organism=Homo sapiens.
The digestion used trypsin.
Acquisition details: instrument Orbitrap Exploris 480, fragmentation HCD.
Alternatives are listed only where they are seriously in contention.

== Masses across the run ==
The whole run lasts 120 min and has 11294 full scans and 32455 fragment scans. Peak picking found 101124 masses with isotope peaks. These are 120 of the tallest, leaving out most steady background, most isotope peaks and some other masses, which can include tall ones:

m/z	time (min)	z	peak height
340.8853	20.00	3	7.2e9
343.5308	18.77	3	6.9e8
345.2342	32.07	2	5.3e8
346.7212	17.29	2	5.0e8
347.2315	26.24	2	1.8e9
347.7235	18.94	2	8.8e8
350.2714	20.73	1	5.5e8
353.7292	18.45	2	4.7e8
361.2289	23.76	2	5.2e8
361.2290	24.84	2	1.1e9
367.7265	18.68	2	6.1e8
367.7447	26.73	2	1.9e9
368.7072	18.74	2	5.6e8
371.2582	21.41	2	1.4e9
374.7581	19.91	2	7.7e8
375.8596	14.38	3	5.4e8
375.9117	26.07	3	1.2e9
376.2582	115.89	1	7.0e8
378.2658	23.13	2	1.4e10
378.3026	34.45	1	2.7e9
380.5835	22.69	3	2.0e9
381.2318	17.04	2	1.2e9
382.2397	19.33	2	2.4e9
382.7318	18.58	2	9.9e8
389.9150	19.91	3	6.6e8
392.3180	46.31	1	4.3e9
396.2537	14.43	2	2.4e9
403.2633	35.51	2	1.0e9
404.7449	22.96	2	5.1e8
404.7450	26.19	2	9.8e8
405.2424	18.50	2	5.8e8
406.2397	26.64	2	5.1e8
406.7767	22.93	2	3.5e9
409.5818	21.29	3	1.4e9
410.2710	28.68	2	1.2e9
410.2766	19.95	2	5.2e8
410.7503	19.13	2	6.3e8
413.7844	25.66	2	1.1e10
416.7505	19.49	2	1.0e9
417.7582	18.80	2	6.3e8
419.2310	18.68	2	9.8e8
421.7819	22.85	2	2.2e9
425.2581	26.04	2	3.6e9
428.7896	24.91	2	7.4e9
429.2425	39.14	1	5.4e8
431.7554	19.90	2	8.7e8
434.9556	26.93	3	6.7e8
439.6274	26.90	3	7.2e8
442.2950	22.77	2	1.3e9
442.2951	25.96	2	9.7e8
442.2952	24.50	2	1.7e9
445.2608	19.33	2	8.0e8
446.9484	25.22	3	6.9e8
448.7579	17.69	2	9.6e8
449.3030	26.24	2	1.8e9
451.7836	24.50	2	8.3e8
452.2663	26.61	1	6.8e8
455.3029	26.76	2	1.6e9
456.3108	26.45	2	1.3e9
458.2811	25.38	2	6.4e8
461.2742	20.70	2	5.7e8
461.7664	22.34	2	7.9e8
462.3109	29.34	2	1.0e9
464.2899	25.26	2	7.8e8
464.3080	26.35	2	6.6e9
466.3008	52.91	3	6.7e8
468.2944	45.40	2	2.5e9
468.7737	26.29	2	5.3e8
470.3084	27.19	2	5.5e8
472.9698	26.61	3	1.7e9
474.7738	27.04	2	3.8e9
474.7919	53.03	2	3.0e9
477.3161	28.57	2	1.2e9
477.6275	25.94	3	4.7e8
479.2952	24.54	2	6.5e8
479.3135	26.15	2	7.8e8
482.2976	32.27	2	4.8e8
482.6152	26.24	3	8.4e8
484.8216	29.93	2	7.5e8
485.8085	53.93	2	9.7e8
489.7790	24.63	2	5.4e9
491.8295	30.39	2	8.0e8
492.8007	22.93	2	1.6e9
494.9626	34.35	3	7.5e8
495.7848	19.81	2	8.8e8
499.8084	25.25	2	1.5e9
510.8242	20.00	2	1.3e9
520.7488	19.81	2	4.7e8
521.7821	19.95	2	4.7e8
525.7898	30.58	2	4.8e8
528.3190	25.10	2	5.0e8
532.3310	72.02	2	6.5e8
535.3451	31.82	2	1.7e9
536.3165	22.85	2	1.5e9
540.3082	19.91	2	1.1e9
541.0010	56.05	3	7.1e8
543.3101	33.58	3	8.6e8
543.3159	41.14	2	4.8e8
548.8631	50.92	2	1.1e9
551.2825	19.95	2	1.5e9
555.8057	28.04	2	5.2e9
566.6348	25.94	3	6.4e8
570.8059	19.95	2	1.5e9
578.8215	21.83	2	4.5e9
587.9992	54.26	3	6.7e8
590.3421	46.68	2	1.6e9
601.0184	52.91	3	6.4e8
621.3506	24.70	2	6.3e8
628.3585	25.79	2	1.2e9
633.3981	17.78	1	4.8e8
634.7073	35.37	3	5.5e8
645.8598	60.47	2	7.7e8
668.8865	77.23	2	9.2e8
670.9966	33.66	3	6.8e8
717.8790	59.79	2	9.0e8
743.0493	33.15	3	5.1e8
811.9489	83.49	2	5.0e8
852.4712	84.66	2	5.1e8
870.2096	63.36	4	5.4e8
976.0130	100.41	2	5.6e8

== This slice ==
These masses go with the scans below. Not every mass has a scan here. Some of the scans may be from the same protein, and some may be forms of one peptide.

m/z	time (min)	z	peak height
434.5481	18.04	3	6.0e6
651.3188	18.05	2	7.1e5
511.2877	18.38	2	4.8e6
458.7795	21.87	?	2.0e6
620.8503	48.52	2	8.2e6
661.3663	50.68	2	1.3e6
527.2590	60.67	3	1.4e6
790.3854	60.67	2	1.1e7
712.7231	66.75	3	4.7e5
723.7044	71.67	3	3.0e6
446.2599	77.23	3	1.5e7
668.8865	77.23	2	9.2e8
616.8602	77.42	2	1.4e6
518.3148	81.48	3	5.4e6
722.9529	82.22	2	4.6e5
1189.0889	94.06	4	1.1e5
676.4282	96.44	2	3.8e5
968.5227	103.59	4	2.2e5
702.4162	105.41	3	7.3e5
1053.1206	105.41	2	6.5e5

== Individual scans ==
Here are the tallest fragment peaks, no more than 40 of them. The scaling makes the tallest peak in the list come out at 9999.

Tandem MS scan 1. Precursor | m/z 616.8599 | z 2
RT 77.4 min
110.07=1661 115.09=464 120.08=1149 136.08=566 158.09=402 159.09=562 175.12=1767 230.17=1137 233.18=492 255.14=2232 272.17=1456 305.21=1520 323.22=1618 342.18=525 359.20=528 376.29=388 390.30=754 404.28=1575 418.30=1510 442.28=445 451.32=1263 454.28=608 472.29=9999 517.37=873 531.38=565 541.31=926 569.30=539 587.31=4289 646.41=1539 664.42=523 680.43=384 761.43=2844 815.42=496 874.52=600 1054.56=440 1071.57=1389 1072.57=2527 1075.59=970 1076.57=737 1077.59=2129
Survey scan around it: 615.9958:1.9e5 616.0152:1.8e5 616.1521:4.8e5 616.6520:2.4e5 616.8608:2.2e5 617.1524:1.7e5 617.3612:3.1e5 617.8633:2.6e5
Assignment: (+304.21)-ILDDLSPR
Estimated confidence: 99%
Identified fragments:
110.07=1661[unassigned] 115.09=464[unassigned] 120.08=1149[unassigned] 136.08=566[unassigned] 158.09=402[y(1)-NH3] 159.09=562[unassigned] 175.12=1767[y(1)] 230.17=1137[unassigned] 233.18=492[unassigned] 255.14=2232[y(2)-NH3] 272.17=1456[y(2)] 305.21=1520[intact tag] 323.22=1618[unassigned] 342.18=525[y(3)-NH3] 359.20=528[y(3)] 376.29=388[unassigned] 390.30=754[a(1)] 404.28=1575[unassigned] 418.30=1510[b(1)] 442.28=445[unassigned] 451.32=1263[unassigned] 454.28=608[y(4)-H2O] 472.29=9999[y(4)] 517.37=873[unassigned] 531.38=565[b(2)] 541.31=926[unassigned] 569.30=539[y(5)-H2O] 587.31=4289[y(5)] 646.41=1539[b(3)] 664.42=523[unassigned] 680.43=384[unassigned] 761.43=2844[b(4)] 815.42=496[y(7)] 874.52=600[b(5)] 1054.56=440[unassigned] 1071.57=1389[unassigned] 1072.57=2527[unassigned] 1075.59=970[unassigned] 1076.57=737[unassigned] 1077.59=2129[unassigned]

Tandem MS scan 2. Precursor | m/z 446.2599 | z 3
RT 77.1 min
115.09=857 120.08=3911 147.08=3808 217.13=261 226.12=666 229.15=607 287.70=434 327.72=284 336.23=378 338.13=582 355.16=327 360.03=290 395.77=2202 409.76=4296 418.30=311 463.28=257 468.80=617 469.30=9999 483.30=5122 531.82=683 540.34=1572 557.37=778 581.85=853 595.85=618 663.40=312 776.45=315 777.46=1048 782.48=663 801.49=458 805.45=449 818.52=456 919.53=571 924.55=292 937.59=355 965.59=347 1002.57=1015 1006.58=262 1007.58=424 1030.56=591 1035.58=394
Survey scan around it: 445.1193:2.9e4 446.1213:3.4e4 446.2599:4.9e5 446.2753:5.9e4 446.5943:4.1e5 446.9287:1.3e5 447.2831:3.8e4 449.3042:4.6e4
Assignment: (+304.21)-IRPFFPQQ
Estimated confidence: 99%
Identified fragments:
115.09=857[unassigned] 120.08=3911[immonium F] 147.08=3808[y(1)] 217.13=261[unassigned] 226.12=666[internal PQ] 229.15=607[unassigned] 287.70=434[b(2)^2+] 327.72=284[b(3)-NH3^2+] 336.23=378[b(3)^2+] 338.13=582[unassigned] 355.16=327[y(3)-NH3] 360.03=290[unassigned] 395.77=2202[unassigned] 409.76=4296[b(4)^2+] 418.30=311[b(1)] 463.28=257[unassigned] 468.80=617[unassigned] 469.30=9999[unassigned] 483.30=5122[b(5)^2+] 531.82=683[b(6)^2+] 540.34=1572[unassigned] 557.37=778[b(2)-NH3] 581.85=853[unassigned] 595.85=618[b(7)^2+] 663.40=312[unassigned] 776.45=315[unassigned] 777.46=1048[unassigned] 782.48=663[unassigned] 801.49=458[b(4)-NH3] 805.45=449[unassigned] 818.52=456[b(4)] 919.53=571[unassigned] 924.55=292[unassigned] 937.59=355[a(5)] 965.59=347[b(5)] 1002.57=1015[unassigned] 1006.58=262[unassigned] 1007.58=424[unassigned] 1030.56=591[unassigned] 1035.58=394[unassigned]

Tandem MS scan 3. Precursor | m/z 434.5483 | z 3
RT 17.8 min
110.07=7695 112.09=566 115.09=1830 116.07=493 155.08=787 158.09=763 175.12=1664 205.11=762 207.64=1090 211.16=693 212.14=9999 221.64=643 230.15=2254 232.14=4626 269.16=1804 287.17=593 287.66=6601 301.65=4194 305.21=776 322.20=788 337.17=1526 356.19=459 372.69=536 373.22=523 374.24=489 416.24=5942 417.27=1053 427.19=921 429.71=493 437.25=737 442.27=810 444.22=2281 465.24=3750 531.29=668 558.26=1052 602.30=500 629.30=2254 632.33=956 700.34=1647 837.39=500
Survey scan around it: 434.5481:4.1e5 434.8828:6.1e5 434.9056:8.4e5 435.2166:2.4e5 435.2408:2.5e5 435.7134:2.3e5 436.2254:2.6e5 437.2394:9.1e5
Assignment: (+304.21)-C(+57.02)HAANPN(+0.98)GR
Estimated confidence: 98%
Identified fragments:
110.07=7695[immonium H] 112.09=566[immonium R-NH3] 115.09=1830[unassigned] 116.07=493[unassigned] 155.08=787[unassigned] 158.09=763[y(1)-NH3] 175.12=1664[y(1)] 205.11=762[unassigned] 207.64=1090[unassigned] 211.16=693[unassigned] 212.14=9999[unassigned] 221.64=643[unassigned] 230.15=2254[unassigned] 232.14=4626[y(2)] 269.16=1804[unassigned] 287.17=593[unassigned] 287.66=6601[unassigned] 301.65=4194[b(2)^2+] 305.21=776[intact tag] 322.20=788[unassigned] 337.17=1526[b(3)^2+] 356.19=459[unassigned] 372.69=536[b(4)^2+] 373.22=523[unassigned] 374.24=489[unassigned] 416.24=5942[unassigned] 417.27=1053[unassigned] 427.19=921[y(4)-NH3] 429.71=493[b(5)^2+] 437.25=737[a(1)] 442.27=810[unassigned] 444.22=2281[y(4)] 465.24=3750[b(1)] 531.29=668[unassigned] 558.26=1052[y(5)] 602.30=500[b(2)] 629.30=2254[y(6)] 632.33=956[unassigned] 700.34=1647[y(7)] 837.39=500[y(8)]

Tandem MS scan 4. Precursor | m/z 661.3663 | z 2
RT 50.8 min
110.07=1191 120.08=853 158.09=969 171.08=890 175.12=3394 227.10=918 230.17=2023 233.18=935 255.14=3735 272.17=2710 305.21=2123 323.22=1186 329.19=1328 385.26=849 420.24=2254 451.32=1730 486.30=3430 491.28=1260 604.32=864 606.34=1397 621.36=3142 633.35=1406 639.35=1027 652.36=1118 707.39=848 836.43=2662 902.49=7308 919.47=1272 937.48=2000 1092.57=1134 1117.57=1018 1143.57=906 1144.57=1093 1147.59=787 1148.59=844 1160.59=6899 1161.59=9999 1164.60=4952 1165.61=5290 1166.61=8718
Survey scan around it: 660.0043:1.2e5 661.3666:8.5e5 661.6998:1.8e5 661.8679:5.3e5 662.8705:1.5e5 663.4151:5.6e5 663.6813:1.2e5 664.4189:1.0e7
Assignment: (+304.21)-DSVTETLPR
Estimated confidence: 99%
Identified fragments:
110.07=1191[unassigned] 120.08=853[unassigned] 158.09=969[y(1)-NH3] 171.08=890[unassigned] 175.12=3394[y(1)] 227.10=918[unassigned] 230.17=2023[unassigned] 233.18=935[unassigned] 255.14=3735[y(2)-NH3] 272.17=2710[y(2)] 305.21=2123[intact tag] 323.22=1186[unassigned] 329.19=1328[unassigned] 385.26=849[y(3)] 420.24=2254[b(1)] 451.32=1730[unassigned] 486.30=3430[y(4)] 491.28=1260[unassigned] 604.32=864[unassigned] 606.34=1397[b(3)] 621.36=3142[unassigned] 633.35=1406[unassigned] 639.35=1027[unassigned] 652.36=1118[precursor-H2O^2+] 707.39=848[b(4)] 836.43=2662[b(5)] 902.49=7308[y(8)] 919.47=1272[b(6)-H2O] 937.48=2000[b(6)] 1092.57=1134[unassigned] 1117.57=1018[unassigned] 1143.57=906[unassigned] 1144.57=1093[unassigned] 1147.59=787[unassigned] 1148.59=844[unassigned] 1160.59=6899[unassigned] 1161.59=9999[unassigned] 1164.60=4952[unassigned] 1165.61=5290[unassigned] 1166.61=8718[unassigned]

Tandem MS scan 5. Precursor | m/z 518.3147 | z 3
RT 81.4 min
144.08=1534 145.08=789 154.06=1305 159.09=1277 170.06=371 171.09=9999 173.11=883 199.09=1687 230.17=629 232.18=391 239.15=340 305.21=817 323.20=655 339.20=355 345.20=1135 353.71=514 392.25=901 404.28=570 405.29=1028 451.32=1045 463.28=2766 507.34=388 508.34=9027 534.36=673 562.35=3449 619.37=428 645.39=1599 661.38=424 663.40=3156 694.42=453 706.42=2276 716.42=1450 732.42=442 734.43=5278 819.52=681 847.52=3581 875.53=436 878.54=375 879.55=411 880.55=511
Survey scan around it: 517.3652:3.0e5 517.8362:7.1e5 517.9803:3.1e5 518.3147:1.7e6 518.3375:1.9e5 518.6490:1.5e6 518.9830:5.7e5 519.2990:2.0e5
Assignment: none found

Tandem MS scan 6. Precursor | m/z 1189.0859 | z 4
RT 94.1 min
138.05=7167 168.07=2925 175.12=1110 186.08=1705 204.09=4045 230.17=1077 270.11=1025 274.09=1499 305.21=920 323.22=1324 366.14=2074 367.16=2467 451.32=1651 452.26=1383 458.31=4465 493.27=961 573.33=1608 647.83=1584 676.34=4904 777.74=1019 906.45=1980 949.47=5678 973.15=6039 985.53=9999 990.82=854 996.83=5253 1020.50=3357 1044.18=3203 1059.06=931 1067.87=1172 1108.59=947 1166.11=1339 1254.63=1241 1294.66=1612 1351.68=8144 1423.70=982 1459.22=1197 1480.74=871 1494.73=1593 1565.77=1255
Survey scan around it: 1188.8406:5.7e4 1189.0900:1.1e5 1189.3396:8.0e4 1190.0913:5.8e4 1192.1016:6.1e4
Assignment: (+304.21)-RVDIDEFDENK(+304.21)FVDEQEEAAAAAAEPGPDPSEVDGLLR picked at isotope +1
Estimated confidence: 99%
Identified fragments:
138.05=7167[unassigned] 168.07=2925[unassigned] 175.12=1110[y(1)] 186.08=1705[unassigned] 204.09=4045[unassigned] 230.17=1077[unassigned] 270.11=1025[internal GPD] 274.09=1499[unassigned] 305.21=920[intact tag] 323.22=1324[unassigned] 366.14=2074[unassigned] 367.16=2467[internal PGPD] 451.32=1651[unassigned] 452.26=1383[b(5)^2+] 458.31=4465[y(4)] 493.27=961[y(9)^2+] 573.33=1608[y(5)] 647.83=1584[b(8)^2+] 676.34=4904[y(13)^2+] 777.74=1019[b(14)^3+] 906.45=1980[b(17)^3+] 949.47=5678[b(18)^3+] 973.15=6039[b(19)^3+] 985.53=9999[y(9)] 990.82=854[unassigned] 996.83=5253[b(20)^3+] 1020.50=3357[b(21)^3+] 1044.18=3203[b(22)^3+] 1059.06=931[b(12)^2+] 1067.87=1172[b(23)^3+] 1108.59=947[b(13)^2+] 1166.11=1339[b(14)^2+] 1254.63=1241[y(12)] 1294.66=1612[b(8)] 1351.68=8144[y(13)] 1423.70=982[b(9)] 1459.22=1197[b(19)^2+] 1480.74=871[y(14)] 1494.73=1593[b(20)^2+] 1565.77=1255[b(22)^2+]

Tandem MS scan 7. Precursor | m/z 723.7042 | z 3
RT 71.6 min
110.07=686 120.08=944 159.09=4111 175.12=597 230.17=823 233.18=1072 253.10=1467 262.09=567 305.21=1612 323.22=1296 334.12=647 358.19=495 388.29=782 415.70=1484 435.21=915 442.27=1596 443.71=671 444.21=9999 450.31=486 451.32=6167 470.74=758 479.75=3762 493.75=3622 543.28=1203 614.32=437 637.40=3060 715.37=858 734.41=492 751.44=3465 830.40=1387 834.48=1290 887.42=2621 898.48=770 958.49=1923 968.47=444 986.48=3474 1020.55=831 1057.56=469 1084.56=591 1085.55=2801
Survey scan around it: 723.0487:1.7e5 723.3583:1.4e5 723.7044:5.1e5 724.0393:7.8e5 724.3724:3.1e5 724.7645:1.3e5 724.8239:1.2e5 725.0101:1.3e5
Assignment: (+304.21)-HGTDDGVVWM(+15.99)NWK(+304.21)
Estimated confidence: 99%
Identified fragments:
110.07=686[immonium H] 120.08=944[unassigned] 159.09=4111[immonium W] 175.12=597[unassigned] 230.17=823[unassigned] 233.18=1072[unassigned] 253.10=1467[unassigned] 262.09=567[internal M(+15.99)N] 305.21=1612[intact tag] 323.22=1296[unassigned] 334.12=647[internal WM(+15.99)] 358.19=495[b(4)^2+] 388.29=782[unassigned] 415.70=1484[b(5)^2+] 435.21=915[b(6)-H2O^2+] 442.27=1596[b(1)] 443.71=671[unassigned] 444.21=9999[b(6)^2+] 450.31=486[unassigned] 451.32=6167[y(1)] 470.74=758[unassigned] 479.75=3762[unassigned] 493.75=3622[b(7)^2+] 543.28=1203[b(8)^2+] 614.32=437[unassigned] 637.40=3060[y(2)] 715.37=858[b(4)] 734.41=492[y(3)-NH3] 751.44=3465[y(3)] 830.40=1387[b(5)] 834.48=1290[y(4)-CH4SO] 887.42=2621[b(6)] 898.48=770[y(4)] 958.49=1923[a(7)] 968.47=444[b(7)-H2O] 986.48=3474[b(7)] 1020.55=831[y(5)-CH4SO] 1057.56=469[a(8)] 1084.56=591[y(5)] 1085.55=2801[b(8)]

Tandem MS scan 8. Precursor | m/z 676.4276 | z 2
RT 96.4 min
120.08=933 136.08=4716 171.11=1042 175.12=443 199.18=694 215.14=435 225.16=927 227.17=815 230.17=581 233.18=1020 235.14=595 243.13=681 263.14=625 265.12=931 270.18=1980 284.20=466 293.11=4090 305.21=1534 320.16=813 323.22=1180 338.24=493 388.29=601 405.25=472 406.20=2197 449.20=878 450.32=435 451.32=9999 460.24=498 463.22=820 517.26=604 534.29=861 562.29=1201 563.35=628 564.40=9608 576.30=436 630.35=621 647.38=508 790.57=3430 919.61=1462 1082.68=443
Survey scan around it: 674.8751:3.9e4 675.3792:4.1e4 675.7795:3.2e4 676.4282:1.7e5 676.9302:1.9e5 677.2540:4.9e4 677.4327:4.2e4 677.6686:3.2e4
Assignment: LGVYELLLK(+304.21)
Estimated confidence: 99%
Identified fragments:
120.08=933[unassigned] 136.08=4716[immonium Y] 171.11=1042[b(2)] 175.12=443[unassigned] 199.18=694[internal LL-CO] 215.14=435[internal EL-CO] 225.16=927[unassigned] 227.17=815[internal LL] 230.17=581[unassigned] 233.18=1020[unassigned] 235.14=595[internal VY-CO] 243.13=681[internal EL] 263.14=625[internal VY] 265.12=931[internal YE-CO] 270.18=1980[b(3)] 284.20=466[unassigned] 293.11=4090[internal YE] 305.21=1534[intact tag] 320.16=813[internal GVY] 323.22=1180[unassigned] 338.24=493[unassigned] 388.29=601[unassigned] 405.25=472[unassigned] 406.20=2197[internal YEL] 449.20=878[internal GVYE] 450.32=435[unassigned] 451.32=9999[y(1)] 460.24=498[unassigned] 463.22=820[unassigned] 517.26=604[unassigned] 534.29=861[a(5)] 562.29=1201[b(5)] 563.35=628[unassigned] 564.40=9608[y(2)] 576.30=436[unassigned] 630.35=621[unassigned] 647.38=508[unassigned] 790.57=3430[y(4)] 919.61=1462[y(5)] 1082.68=443[y(6)]

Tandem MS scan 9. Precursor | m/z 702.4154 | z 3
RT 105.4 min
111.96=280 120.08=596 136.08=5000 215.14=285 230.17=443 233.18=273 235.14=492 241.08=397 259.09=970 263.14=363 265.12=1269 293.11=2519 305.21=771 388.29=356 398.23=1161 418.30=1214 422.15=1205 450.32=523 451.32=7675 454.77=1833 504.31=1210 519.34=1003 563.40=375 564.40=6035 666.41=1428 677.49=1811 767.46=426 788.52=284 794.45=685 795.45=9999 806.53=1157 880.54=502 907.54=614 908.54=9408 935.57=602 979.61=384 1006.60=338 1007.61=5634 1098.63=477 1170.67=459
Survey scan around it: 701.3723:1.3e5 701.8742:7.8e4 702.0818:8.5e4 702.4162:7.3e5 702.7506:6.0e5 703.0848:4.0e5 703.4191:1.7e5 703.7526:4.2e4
Assignment: (+304.21)-ITFELVYEELLK(+304.21)
Estimated confidence: 99%
Identified fragments:
111.96=280[unassigned] 120.08=596[immonium F] 136.08=5000[immonium Y] 215.14=285[unassigned] 230.17=443[unassigned] 233.18=273[unassigned] 235.14=492[internal VY-CO] 241.08=397[internal EE-H2O] 259.09=970[internal EE] 263.14=363[internal VY] 265.12=1269[internal YE-CO] 293.11=2519[internal YE] 305.21=771[intact tag] 388.29=356[unassigned] 398.23=1161[unassigned] 418.30=1214[b(1)] 422.15=1205[internal YEE] 450.32=523[unassigned] 451.32=7675[y(1)] 454.77=1833[unassigned] 504.31=1210[unassigned] 519.34=1003[b(2)] 563.40=375[unassigned] 564.40=6035[y(2)] 666.41=1428[b(3)] 677.49=1811[y(3)] 767.46=426[a(4)] 788.52=284[y(4)-H2O] 794.45=685[unassigned] 795.45=9999[b(4)] 806.53=1157[y(4)] 880.54=502[a(5)] 907.54=614[unassigned] 908.54=9408[b(5)] 935.57=602[y(5)] 979.61=384[a(6)] 1006.60=338[unassigned] 1007.61=5634[b(6)] 1098.63=477[y(6)] 1170.67=459[b(7)]

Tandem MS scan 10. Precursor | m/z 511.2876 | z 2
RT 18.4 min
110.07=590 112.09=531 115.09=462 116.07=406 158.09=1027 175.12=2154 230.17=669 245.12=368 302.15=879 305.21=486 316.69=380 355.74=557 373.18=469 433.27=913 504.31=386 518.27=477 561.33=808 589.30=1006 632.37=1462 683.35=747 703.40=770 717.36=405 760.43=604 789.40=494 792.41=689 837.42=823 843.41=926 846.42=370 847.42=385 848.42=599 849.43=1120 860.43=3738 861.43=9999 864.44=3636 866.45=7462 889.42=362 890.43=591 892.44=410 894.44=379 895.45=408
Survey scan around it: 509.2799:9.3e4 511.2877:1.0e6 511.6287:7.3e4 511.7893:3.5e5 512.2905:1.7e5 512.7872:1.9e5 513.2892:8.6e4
Assignment: (+304.21)-QAGAAGSR
Estimated confidence: 99%
Identified fragments:
110.07=590[unassigned] 112.09=531[immonium R-NH3] 115.09=462[unassigned] 116.07=406[unassigned] 158.09=1027[y(1)-NH3] 175.12=2154[y(1)] 230.17=669[unassigned] 245.12=368[y(2)-NH3] 302.15=879[y(3)-NH3] 305.21=486[intact tag] 316.69=380[unassigned] 355.74=557[unassigned] 373.18=469[y(4)-NH3] 433.27=913[b(1)] 504.31=386[b(2)] 518.27=477[y(6)] 561.33=808[b(3)] 589.30=1006[y(7)] 632.37=1462[b(4)] 683.35=747[unassigned] 703.40=770[b(5)] 717.36=405[unassigned] 760.43=604[b(6)] 789.40=494[unassigned] 792.41=689[unassigned] 837.42=823[unassigned] 843.41=926[unassigned] 846.42=370[unassigned] 847.42=385[unassigned] 848.42=599[unassigned] 849.43=1120[unassigned] 860.43=3738[unassigned] 861.43=9999[unassigned] 864.44=3636[unassigned] 866.45=7462[unassigned] 889.42=362[unassigned] 890.43=591[unassigned] 892.44=410[unassigned] 894.44=379[unassigned] 895.45=408[unassigned]

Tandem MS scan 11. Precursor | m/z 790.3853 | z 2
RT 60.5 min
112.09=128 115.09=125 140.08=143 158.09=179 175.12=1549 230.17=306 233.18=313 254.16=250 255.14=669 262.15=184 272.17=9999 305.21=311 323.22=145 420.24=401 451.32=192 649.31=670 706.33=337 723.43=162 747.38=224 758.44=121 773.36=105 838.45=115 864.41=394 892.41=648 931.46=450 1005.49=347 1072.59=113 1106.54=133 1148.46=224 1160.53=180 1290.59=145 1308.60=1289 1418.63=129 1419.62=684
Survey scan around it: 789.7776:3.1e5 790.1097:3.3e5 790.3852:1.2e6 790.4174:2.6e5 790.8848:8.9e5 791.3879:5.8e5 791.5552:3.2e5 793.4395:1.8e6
Assignment: (+304.21)-DNDGWLTSDPR
Estimated confidence: 99%
Identified fragments:
112.09=128[immonium R-NH3] 115.09=125[unassigned] 140.08=143[unassigned] 158.09=179[y(1)-NH3] 175.12=1549[y(1)] 230.17=306[unassigned] 233.18=313[unassigned] 254.16=250[y(2)-H2O] 255.14=669[y(2)-NH3] 262.15=184[unassigned] 272.17=9999[y(2)] 305.21=311[intact tag] 323.22=145[unassigned] 420.24=401[b(1)] 451.32=192[unassigned] 649.31=670[b(3)] 706.33=337[b(4)] 723.43=162[unassigned] 747.38=224[unassigned] 758.44=121[unassigned] 773.36=105[unassigned] 838.45=115[unassigned] 864.41=394[a(5)] 892.41=648[b(5)] 931.46=450[y(8)] 1005.49=347[b(6)] 1072.59=113[unassigned] 1106.54=133[b(7)] 1148.46=224[unassigned] 1160.53=180[y(10)] 1290.59=145[b(9)-H2O] 1308.60=1289[b(9)] 1418.63=129[unassigned] 1419.62=684[unassigned]

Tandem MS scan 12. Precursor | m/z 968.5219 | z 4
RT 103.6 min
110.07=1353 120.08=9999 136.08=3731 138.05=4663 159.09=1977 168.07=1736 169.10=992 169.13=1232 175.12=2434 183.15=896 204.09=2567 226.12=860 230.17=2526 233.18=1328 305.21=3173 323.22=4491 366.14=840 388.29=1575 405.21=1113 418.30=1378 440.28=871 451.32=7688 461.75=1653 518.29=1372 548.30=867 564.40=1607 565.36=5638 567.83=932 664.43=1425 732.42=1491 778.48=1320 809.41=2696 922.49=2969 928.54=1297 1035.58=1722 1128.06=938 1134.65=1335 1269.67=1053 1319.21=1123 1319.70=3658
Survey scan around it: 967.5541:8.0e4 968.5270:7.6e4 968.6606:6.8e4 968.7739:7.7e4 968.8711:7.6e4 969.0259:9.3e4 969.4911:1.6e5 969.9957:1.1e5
Assignment: (+304.21)-DQFNLIVFSTEATQWRPSLVPASAENVNK(+304.21) picked at isotope +1
Estimated confidence: 90%
Identified fragments:
110.07=1353[unassigned] 120.08=9999[immonium F] 136.08=3731[unassigned] 138.05=4663[unassigned] 159.09=1977[immonium W] 168.07=1736[unassigned] 169.10=992[internal PA] 169.13=1232[unassigned] 175.12=2434[unassigned] 183.15=896[unassigned] 204.09=2567[unassigned] 226.12=860[unassigned] 230.17=2526[unassigned] 233.18=1328[unassigned] 305.21=3173[intact tag] 323.22=4491[unassigned] 366.14=840[unassigned] 388.29=1575[unassigned] 405.21=1113[unassigned] 418.30=1378[unassigned] 440.28=871[unassigned] 451.32=7688[y(1)] 461.75=1653[unassigned] 518.29=1372[unassigned] 548.30=867[b(2)] 564.40=1607[unassigned] 565.36=5638[y(2)] 567.83=932[unassigned] 664.43=1425[y(3)] 732.42=1491[unassigned] 778.48=1320[y(4)] 809.41=2696[b(4)] 922.49=2969[b(5)] 928.54=1297[unassigned] 1035.58=1722[b(6)] 1128.06=938[unassigned] 1134.65=1335[b(7)] 1269.67=1053[b(19)^2+] 1319.21=1123[b(20)^2+] 1319.70=3658[b(20)^2+ iso1]

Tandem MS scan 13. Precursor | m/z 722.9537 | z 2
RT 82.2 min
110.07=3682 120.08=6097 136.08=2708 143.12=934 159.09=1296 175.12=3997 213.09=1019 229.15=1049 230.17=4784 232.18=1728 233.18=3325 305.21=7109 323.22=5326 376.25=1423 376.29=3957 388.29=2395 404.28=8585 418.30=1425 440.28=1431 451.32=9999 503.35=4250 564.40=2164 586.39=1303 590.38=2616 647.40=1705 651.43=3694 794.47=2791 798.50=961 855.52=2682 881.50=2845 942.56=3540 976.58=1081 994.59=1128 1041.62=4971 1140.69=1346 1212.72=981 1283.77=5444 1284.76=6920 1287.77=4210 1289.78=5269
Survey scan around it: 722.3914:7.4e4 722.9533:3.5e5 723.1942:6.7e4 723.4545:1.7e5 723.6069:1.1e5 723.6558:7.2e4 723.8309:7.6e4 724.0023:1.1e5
Assignment: (+304.21)-VVSGFSLK(+304.21)
Estimated confidence: 99%
Identified fragments:
110.07=3682[unassigned] 120.08=6097[immonium F] 136.08=2708[unassigned] 143.12=934[unassigned] 159.09=1296[unassigned] 175.12=3997[unassigned] 213.09=1019[unassigned] 229.15=1049[unassigned] 230.17=4784[unassigned] 232.18=1728[unassigned] 233.18=3325[unassigned] 305.21=7109[intact tag] 323.22=5326[unassigned] 376.25=1423[unassigned] 376.29=3957[a(1)] 388.29=2395[unassigned] 404.28=8585[b(1)] 418.30=1425[unassigned] 440.28=1431[unassigned] 451.32=9999[y(1)] 503.35=4250[b(2)] 564.40=2164[y(2)] 586.39=1303[unassigned] 590.38=2616[b(3)] 647.40=1705[b(4)] 651.43=3694[y(3)] 794.47=2791[b(5)] 798.50=961[y(4)] 855.52=2682[y(5)] 881.50=2845[b(6)] 942.56=3540[y(6)] 976.58=1081[b(7)-H2O] 994.59=1128[b(7)] 1041.62=4971[y(7)] 1140.69=1346[unassigned] 1212.72=981[unassigned] 1283.77=5444[unassigned] 1284.76=6920[unassigned] 1287.77=4210[unassigned] 1289.78=5269[unassigned]

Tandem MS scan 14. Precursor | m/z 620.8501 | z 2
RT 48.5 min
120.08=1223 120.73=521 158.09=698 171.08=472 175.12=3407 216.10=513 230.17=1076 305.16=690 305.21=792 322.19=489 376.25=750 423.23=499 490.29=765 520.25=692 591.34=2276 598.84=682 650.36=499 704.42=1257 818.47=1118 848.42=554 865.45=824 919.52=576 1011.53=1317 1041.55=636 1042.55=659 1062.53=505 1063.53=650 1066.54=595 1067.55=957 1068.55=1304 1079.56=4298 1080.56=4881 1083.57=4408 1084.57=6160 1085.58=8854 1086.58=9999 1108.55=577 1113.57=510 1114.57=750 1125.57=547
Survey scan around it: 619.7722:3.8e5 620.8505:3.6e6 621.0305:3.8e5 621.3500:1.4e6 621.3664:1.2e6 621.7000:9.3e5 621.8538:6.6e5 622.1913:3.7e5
Assignment: (+304.21)-ANTINTFR
Estimated confidence: 99%
Identified fragments:
120.08=1223[immonium F] 120.73=521[unassigned] 158.09=698[y(1)-NH3] 171.08=472[unassigned] 175.12=3407[y(1)] 216.10=513[unassigned] 230.17=1076[unassigned] 305.16=690[y(2)-NH3] 305.21=792[intact tag] 322.19=489[y(2)] 376.25=750[b(1)] 423.23=499[y(3)] 490.29=765[b(2)] 520.25=692[y(4)-NH3] 591.34=2276[b(3)] 598.84=682[unassigned] 650.36=499[y(5)] 704.42=1257[b(4)] 818.47=1118[b(5)] 848.42=554[y(7)-NH3] 865.45=824[y(7)] 919.52=576[b(6)] 1011.53=1317[unassigned] 1041.55=636[unassigned] 1042.55=659[unassigned] 1062.53=505[unassigned] 1063.53=650[unassigned] 1066.54=595[unassigned] 1067.55=957[unassigned] 1068.55=1304[unassigned] 1079.56=4298[unassigned] 1080.56=4881[unassigned] 1083.57=4408[unassigned] 1084.57=6160[unassigned] 1085.58=8854[unassigned] 1086.58=9999[unassigned] 1108.55=577[unassigned] 1113.57=510[unassigned] 1114.57=750[unassigned] 1125.57=547[unassigned]

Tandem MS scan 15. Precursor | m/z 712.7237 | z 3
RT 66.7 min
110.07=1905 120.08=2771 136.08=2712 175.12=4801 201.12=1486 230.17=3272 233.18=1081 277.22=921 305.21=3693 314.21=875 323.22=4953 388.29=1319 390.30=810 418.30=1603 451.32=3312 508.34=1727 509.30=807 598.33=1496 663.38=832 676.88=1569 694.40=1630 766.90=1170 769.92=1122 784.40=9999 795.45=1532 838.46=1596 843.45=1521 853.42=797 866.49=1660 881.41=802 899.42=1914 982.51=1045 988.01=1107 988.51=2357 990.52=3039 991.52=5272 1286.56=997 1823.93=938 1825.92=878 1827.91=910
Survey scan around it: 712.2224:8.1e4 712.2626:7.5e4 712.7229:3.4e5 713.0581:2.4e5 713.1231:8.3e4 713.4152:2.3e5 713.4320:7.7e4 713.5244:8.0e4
Assignment: (+304.21)-IK(+304.21)SGNEN(+0.98)GEFYLR
Estimated confidence: 99%
Identified fragments:
110.07=1905[unassigned] 120.08=2771[immonium F] 136.08=2712[immonium Y] 175.12=4801[y(1)] 201.12=1486[unassigned] 230.17=3272[unassigned] 233.18=1081[unassigned] 277.22=921[unassigned] 305.21=3693[intact tag] 314.21=875[unassigned] 323.22=4953[unassigned] 388.29=1319[unassigned] 390.30=810[a(1)] 418.30=1603[b(1)] 451.32=3312[unassigned] 508.34=1727[unassigned] 509.30=807[unassigned] 598.33=1496[y(4)] 663.38=832[unassigned] 676.88=1569[b(7)^2+] 694.40=1630[unassigned] 766.90=1170[unassigned] 769.92=1122[b(9)^2+] 784.40=9999[y(6)] 795.45=1532[unassigned] 838.46=1596[unassigned] 843.45=1521[b(10)^2+] 853.42=797[unassigned] 866.49=1660[unassigned] 881.41=802[y(7)-H2O] 899.42=1914[y(7)] 982.51=1045[unassigned] 988.01=1107[unassigned] 988.51=2357[unassigned] 990.52=3039[unassigned] 991.52=5272[unassigned] 1286.56=997[y(11)] 1823.93=938[unassigned] 1825.92=878[unassigned] 1827.91=910[unassigned]

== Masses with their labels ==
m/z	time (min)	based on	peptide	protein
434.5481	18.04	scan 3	(+304.21)-C(+57.02)HAANPN(+0.98)GR	FGB
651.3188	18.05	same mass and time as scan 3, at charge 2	(+304.21)-C(+57.02)HAANPN(+0.98)GR	FGB
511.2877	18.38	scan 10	(+304.21)-QAGAAGSR	ITIH4
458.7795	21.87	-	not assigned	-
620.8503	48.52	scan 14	(+304.21)-ANTINTFR	EFEMP1
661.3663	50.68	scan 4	(+304.21)-DSVTETLPR	F11
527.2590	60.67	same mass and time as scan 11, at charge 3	(+304.21)-DNDGWLTSDPR	FGB
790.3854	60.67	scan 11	(+304.21)-DNDGWLTSDPR	FGB
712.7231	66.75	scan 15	(+304.21)-IK(+304.21)SGNEN(+0.98)GEFYLR	EFEMP1
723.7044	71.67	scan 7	(+304.21)-HGTDDGVVWM(+15.99)NWK(+304.21)	FGB
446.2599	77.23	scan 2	(+304.21)-IRPFFPQQ	FGB
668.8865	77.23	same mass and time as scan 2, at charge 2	(+304.21)-IRPFFPQQ	FGB
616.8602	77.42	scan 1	(+304.21)-ILDDLSPR	ITIH4
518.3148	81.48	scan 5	not assigned	-
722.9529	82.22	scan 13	(+304.21)-VVSGFSLK(+304.21)	F11
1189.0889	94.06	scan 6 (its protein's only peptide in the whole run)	(+304.21)-RVDIDEFDENK(+304.21)FVDEQEEAAAAAAEPGPDPSEVDGLLR picked at isotope +1	ARPC5L (rests on one peptide)
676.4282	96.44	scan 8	LGVYELLLK(+304.21)	ITIH4
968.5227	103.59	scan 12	(+304.21)-DQFNLIVFSTEATQWRPSLVPASAENVNK(+304.21) picked at isotope +1	ITIH4
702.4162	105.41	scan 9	(+304.21)-ITFELVYEELLK(+304.21)	ITIH4
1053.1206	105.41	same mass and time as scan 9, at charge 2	(+304.21)-ITFELVYEELLK(+304.21)	ITIH4

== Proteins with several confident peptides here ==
- Scans 1, 8, 9, 10 and 12: 5 peptides of Inter-alpha-trypsin inhibitor heavy chain H4 (ITIH4, Q14624). These scans cover residues 140-151, 154-162, 300-336 and 650-657 of its 930 residues.
- Scans 2, 3, 7 and 11: 4 peptides of Fibrinogen beta chain (FGB, P02675). These scans cover residues 411-421, 437-445, 459-471 and 484-491 of its 491 residues.
- Scans 4 and 13: 2 peptides of Coagulation factor XI (F11, P03951). These scans cover residues 80-88 and 184-191 of its 625 residues.
- Scans 14 and 15: 2 peptides of EGF-containing fibulin-like extracellular matrix protein 1 (EFEMP1, Q12805). These scans cover residues 420-440 of its 493 residues.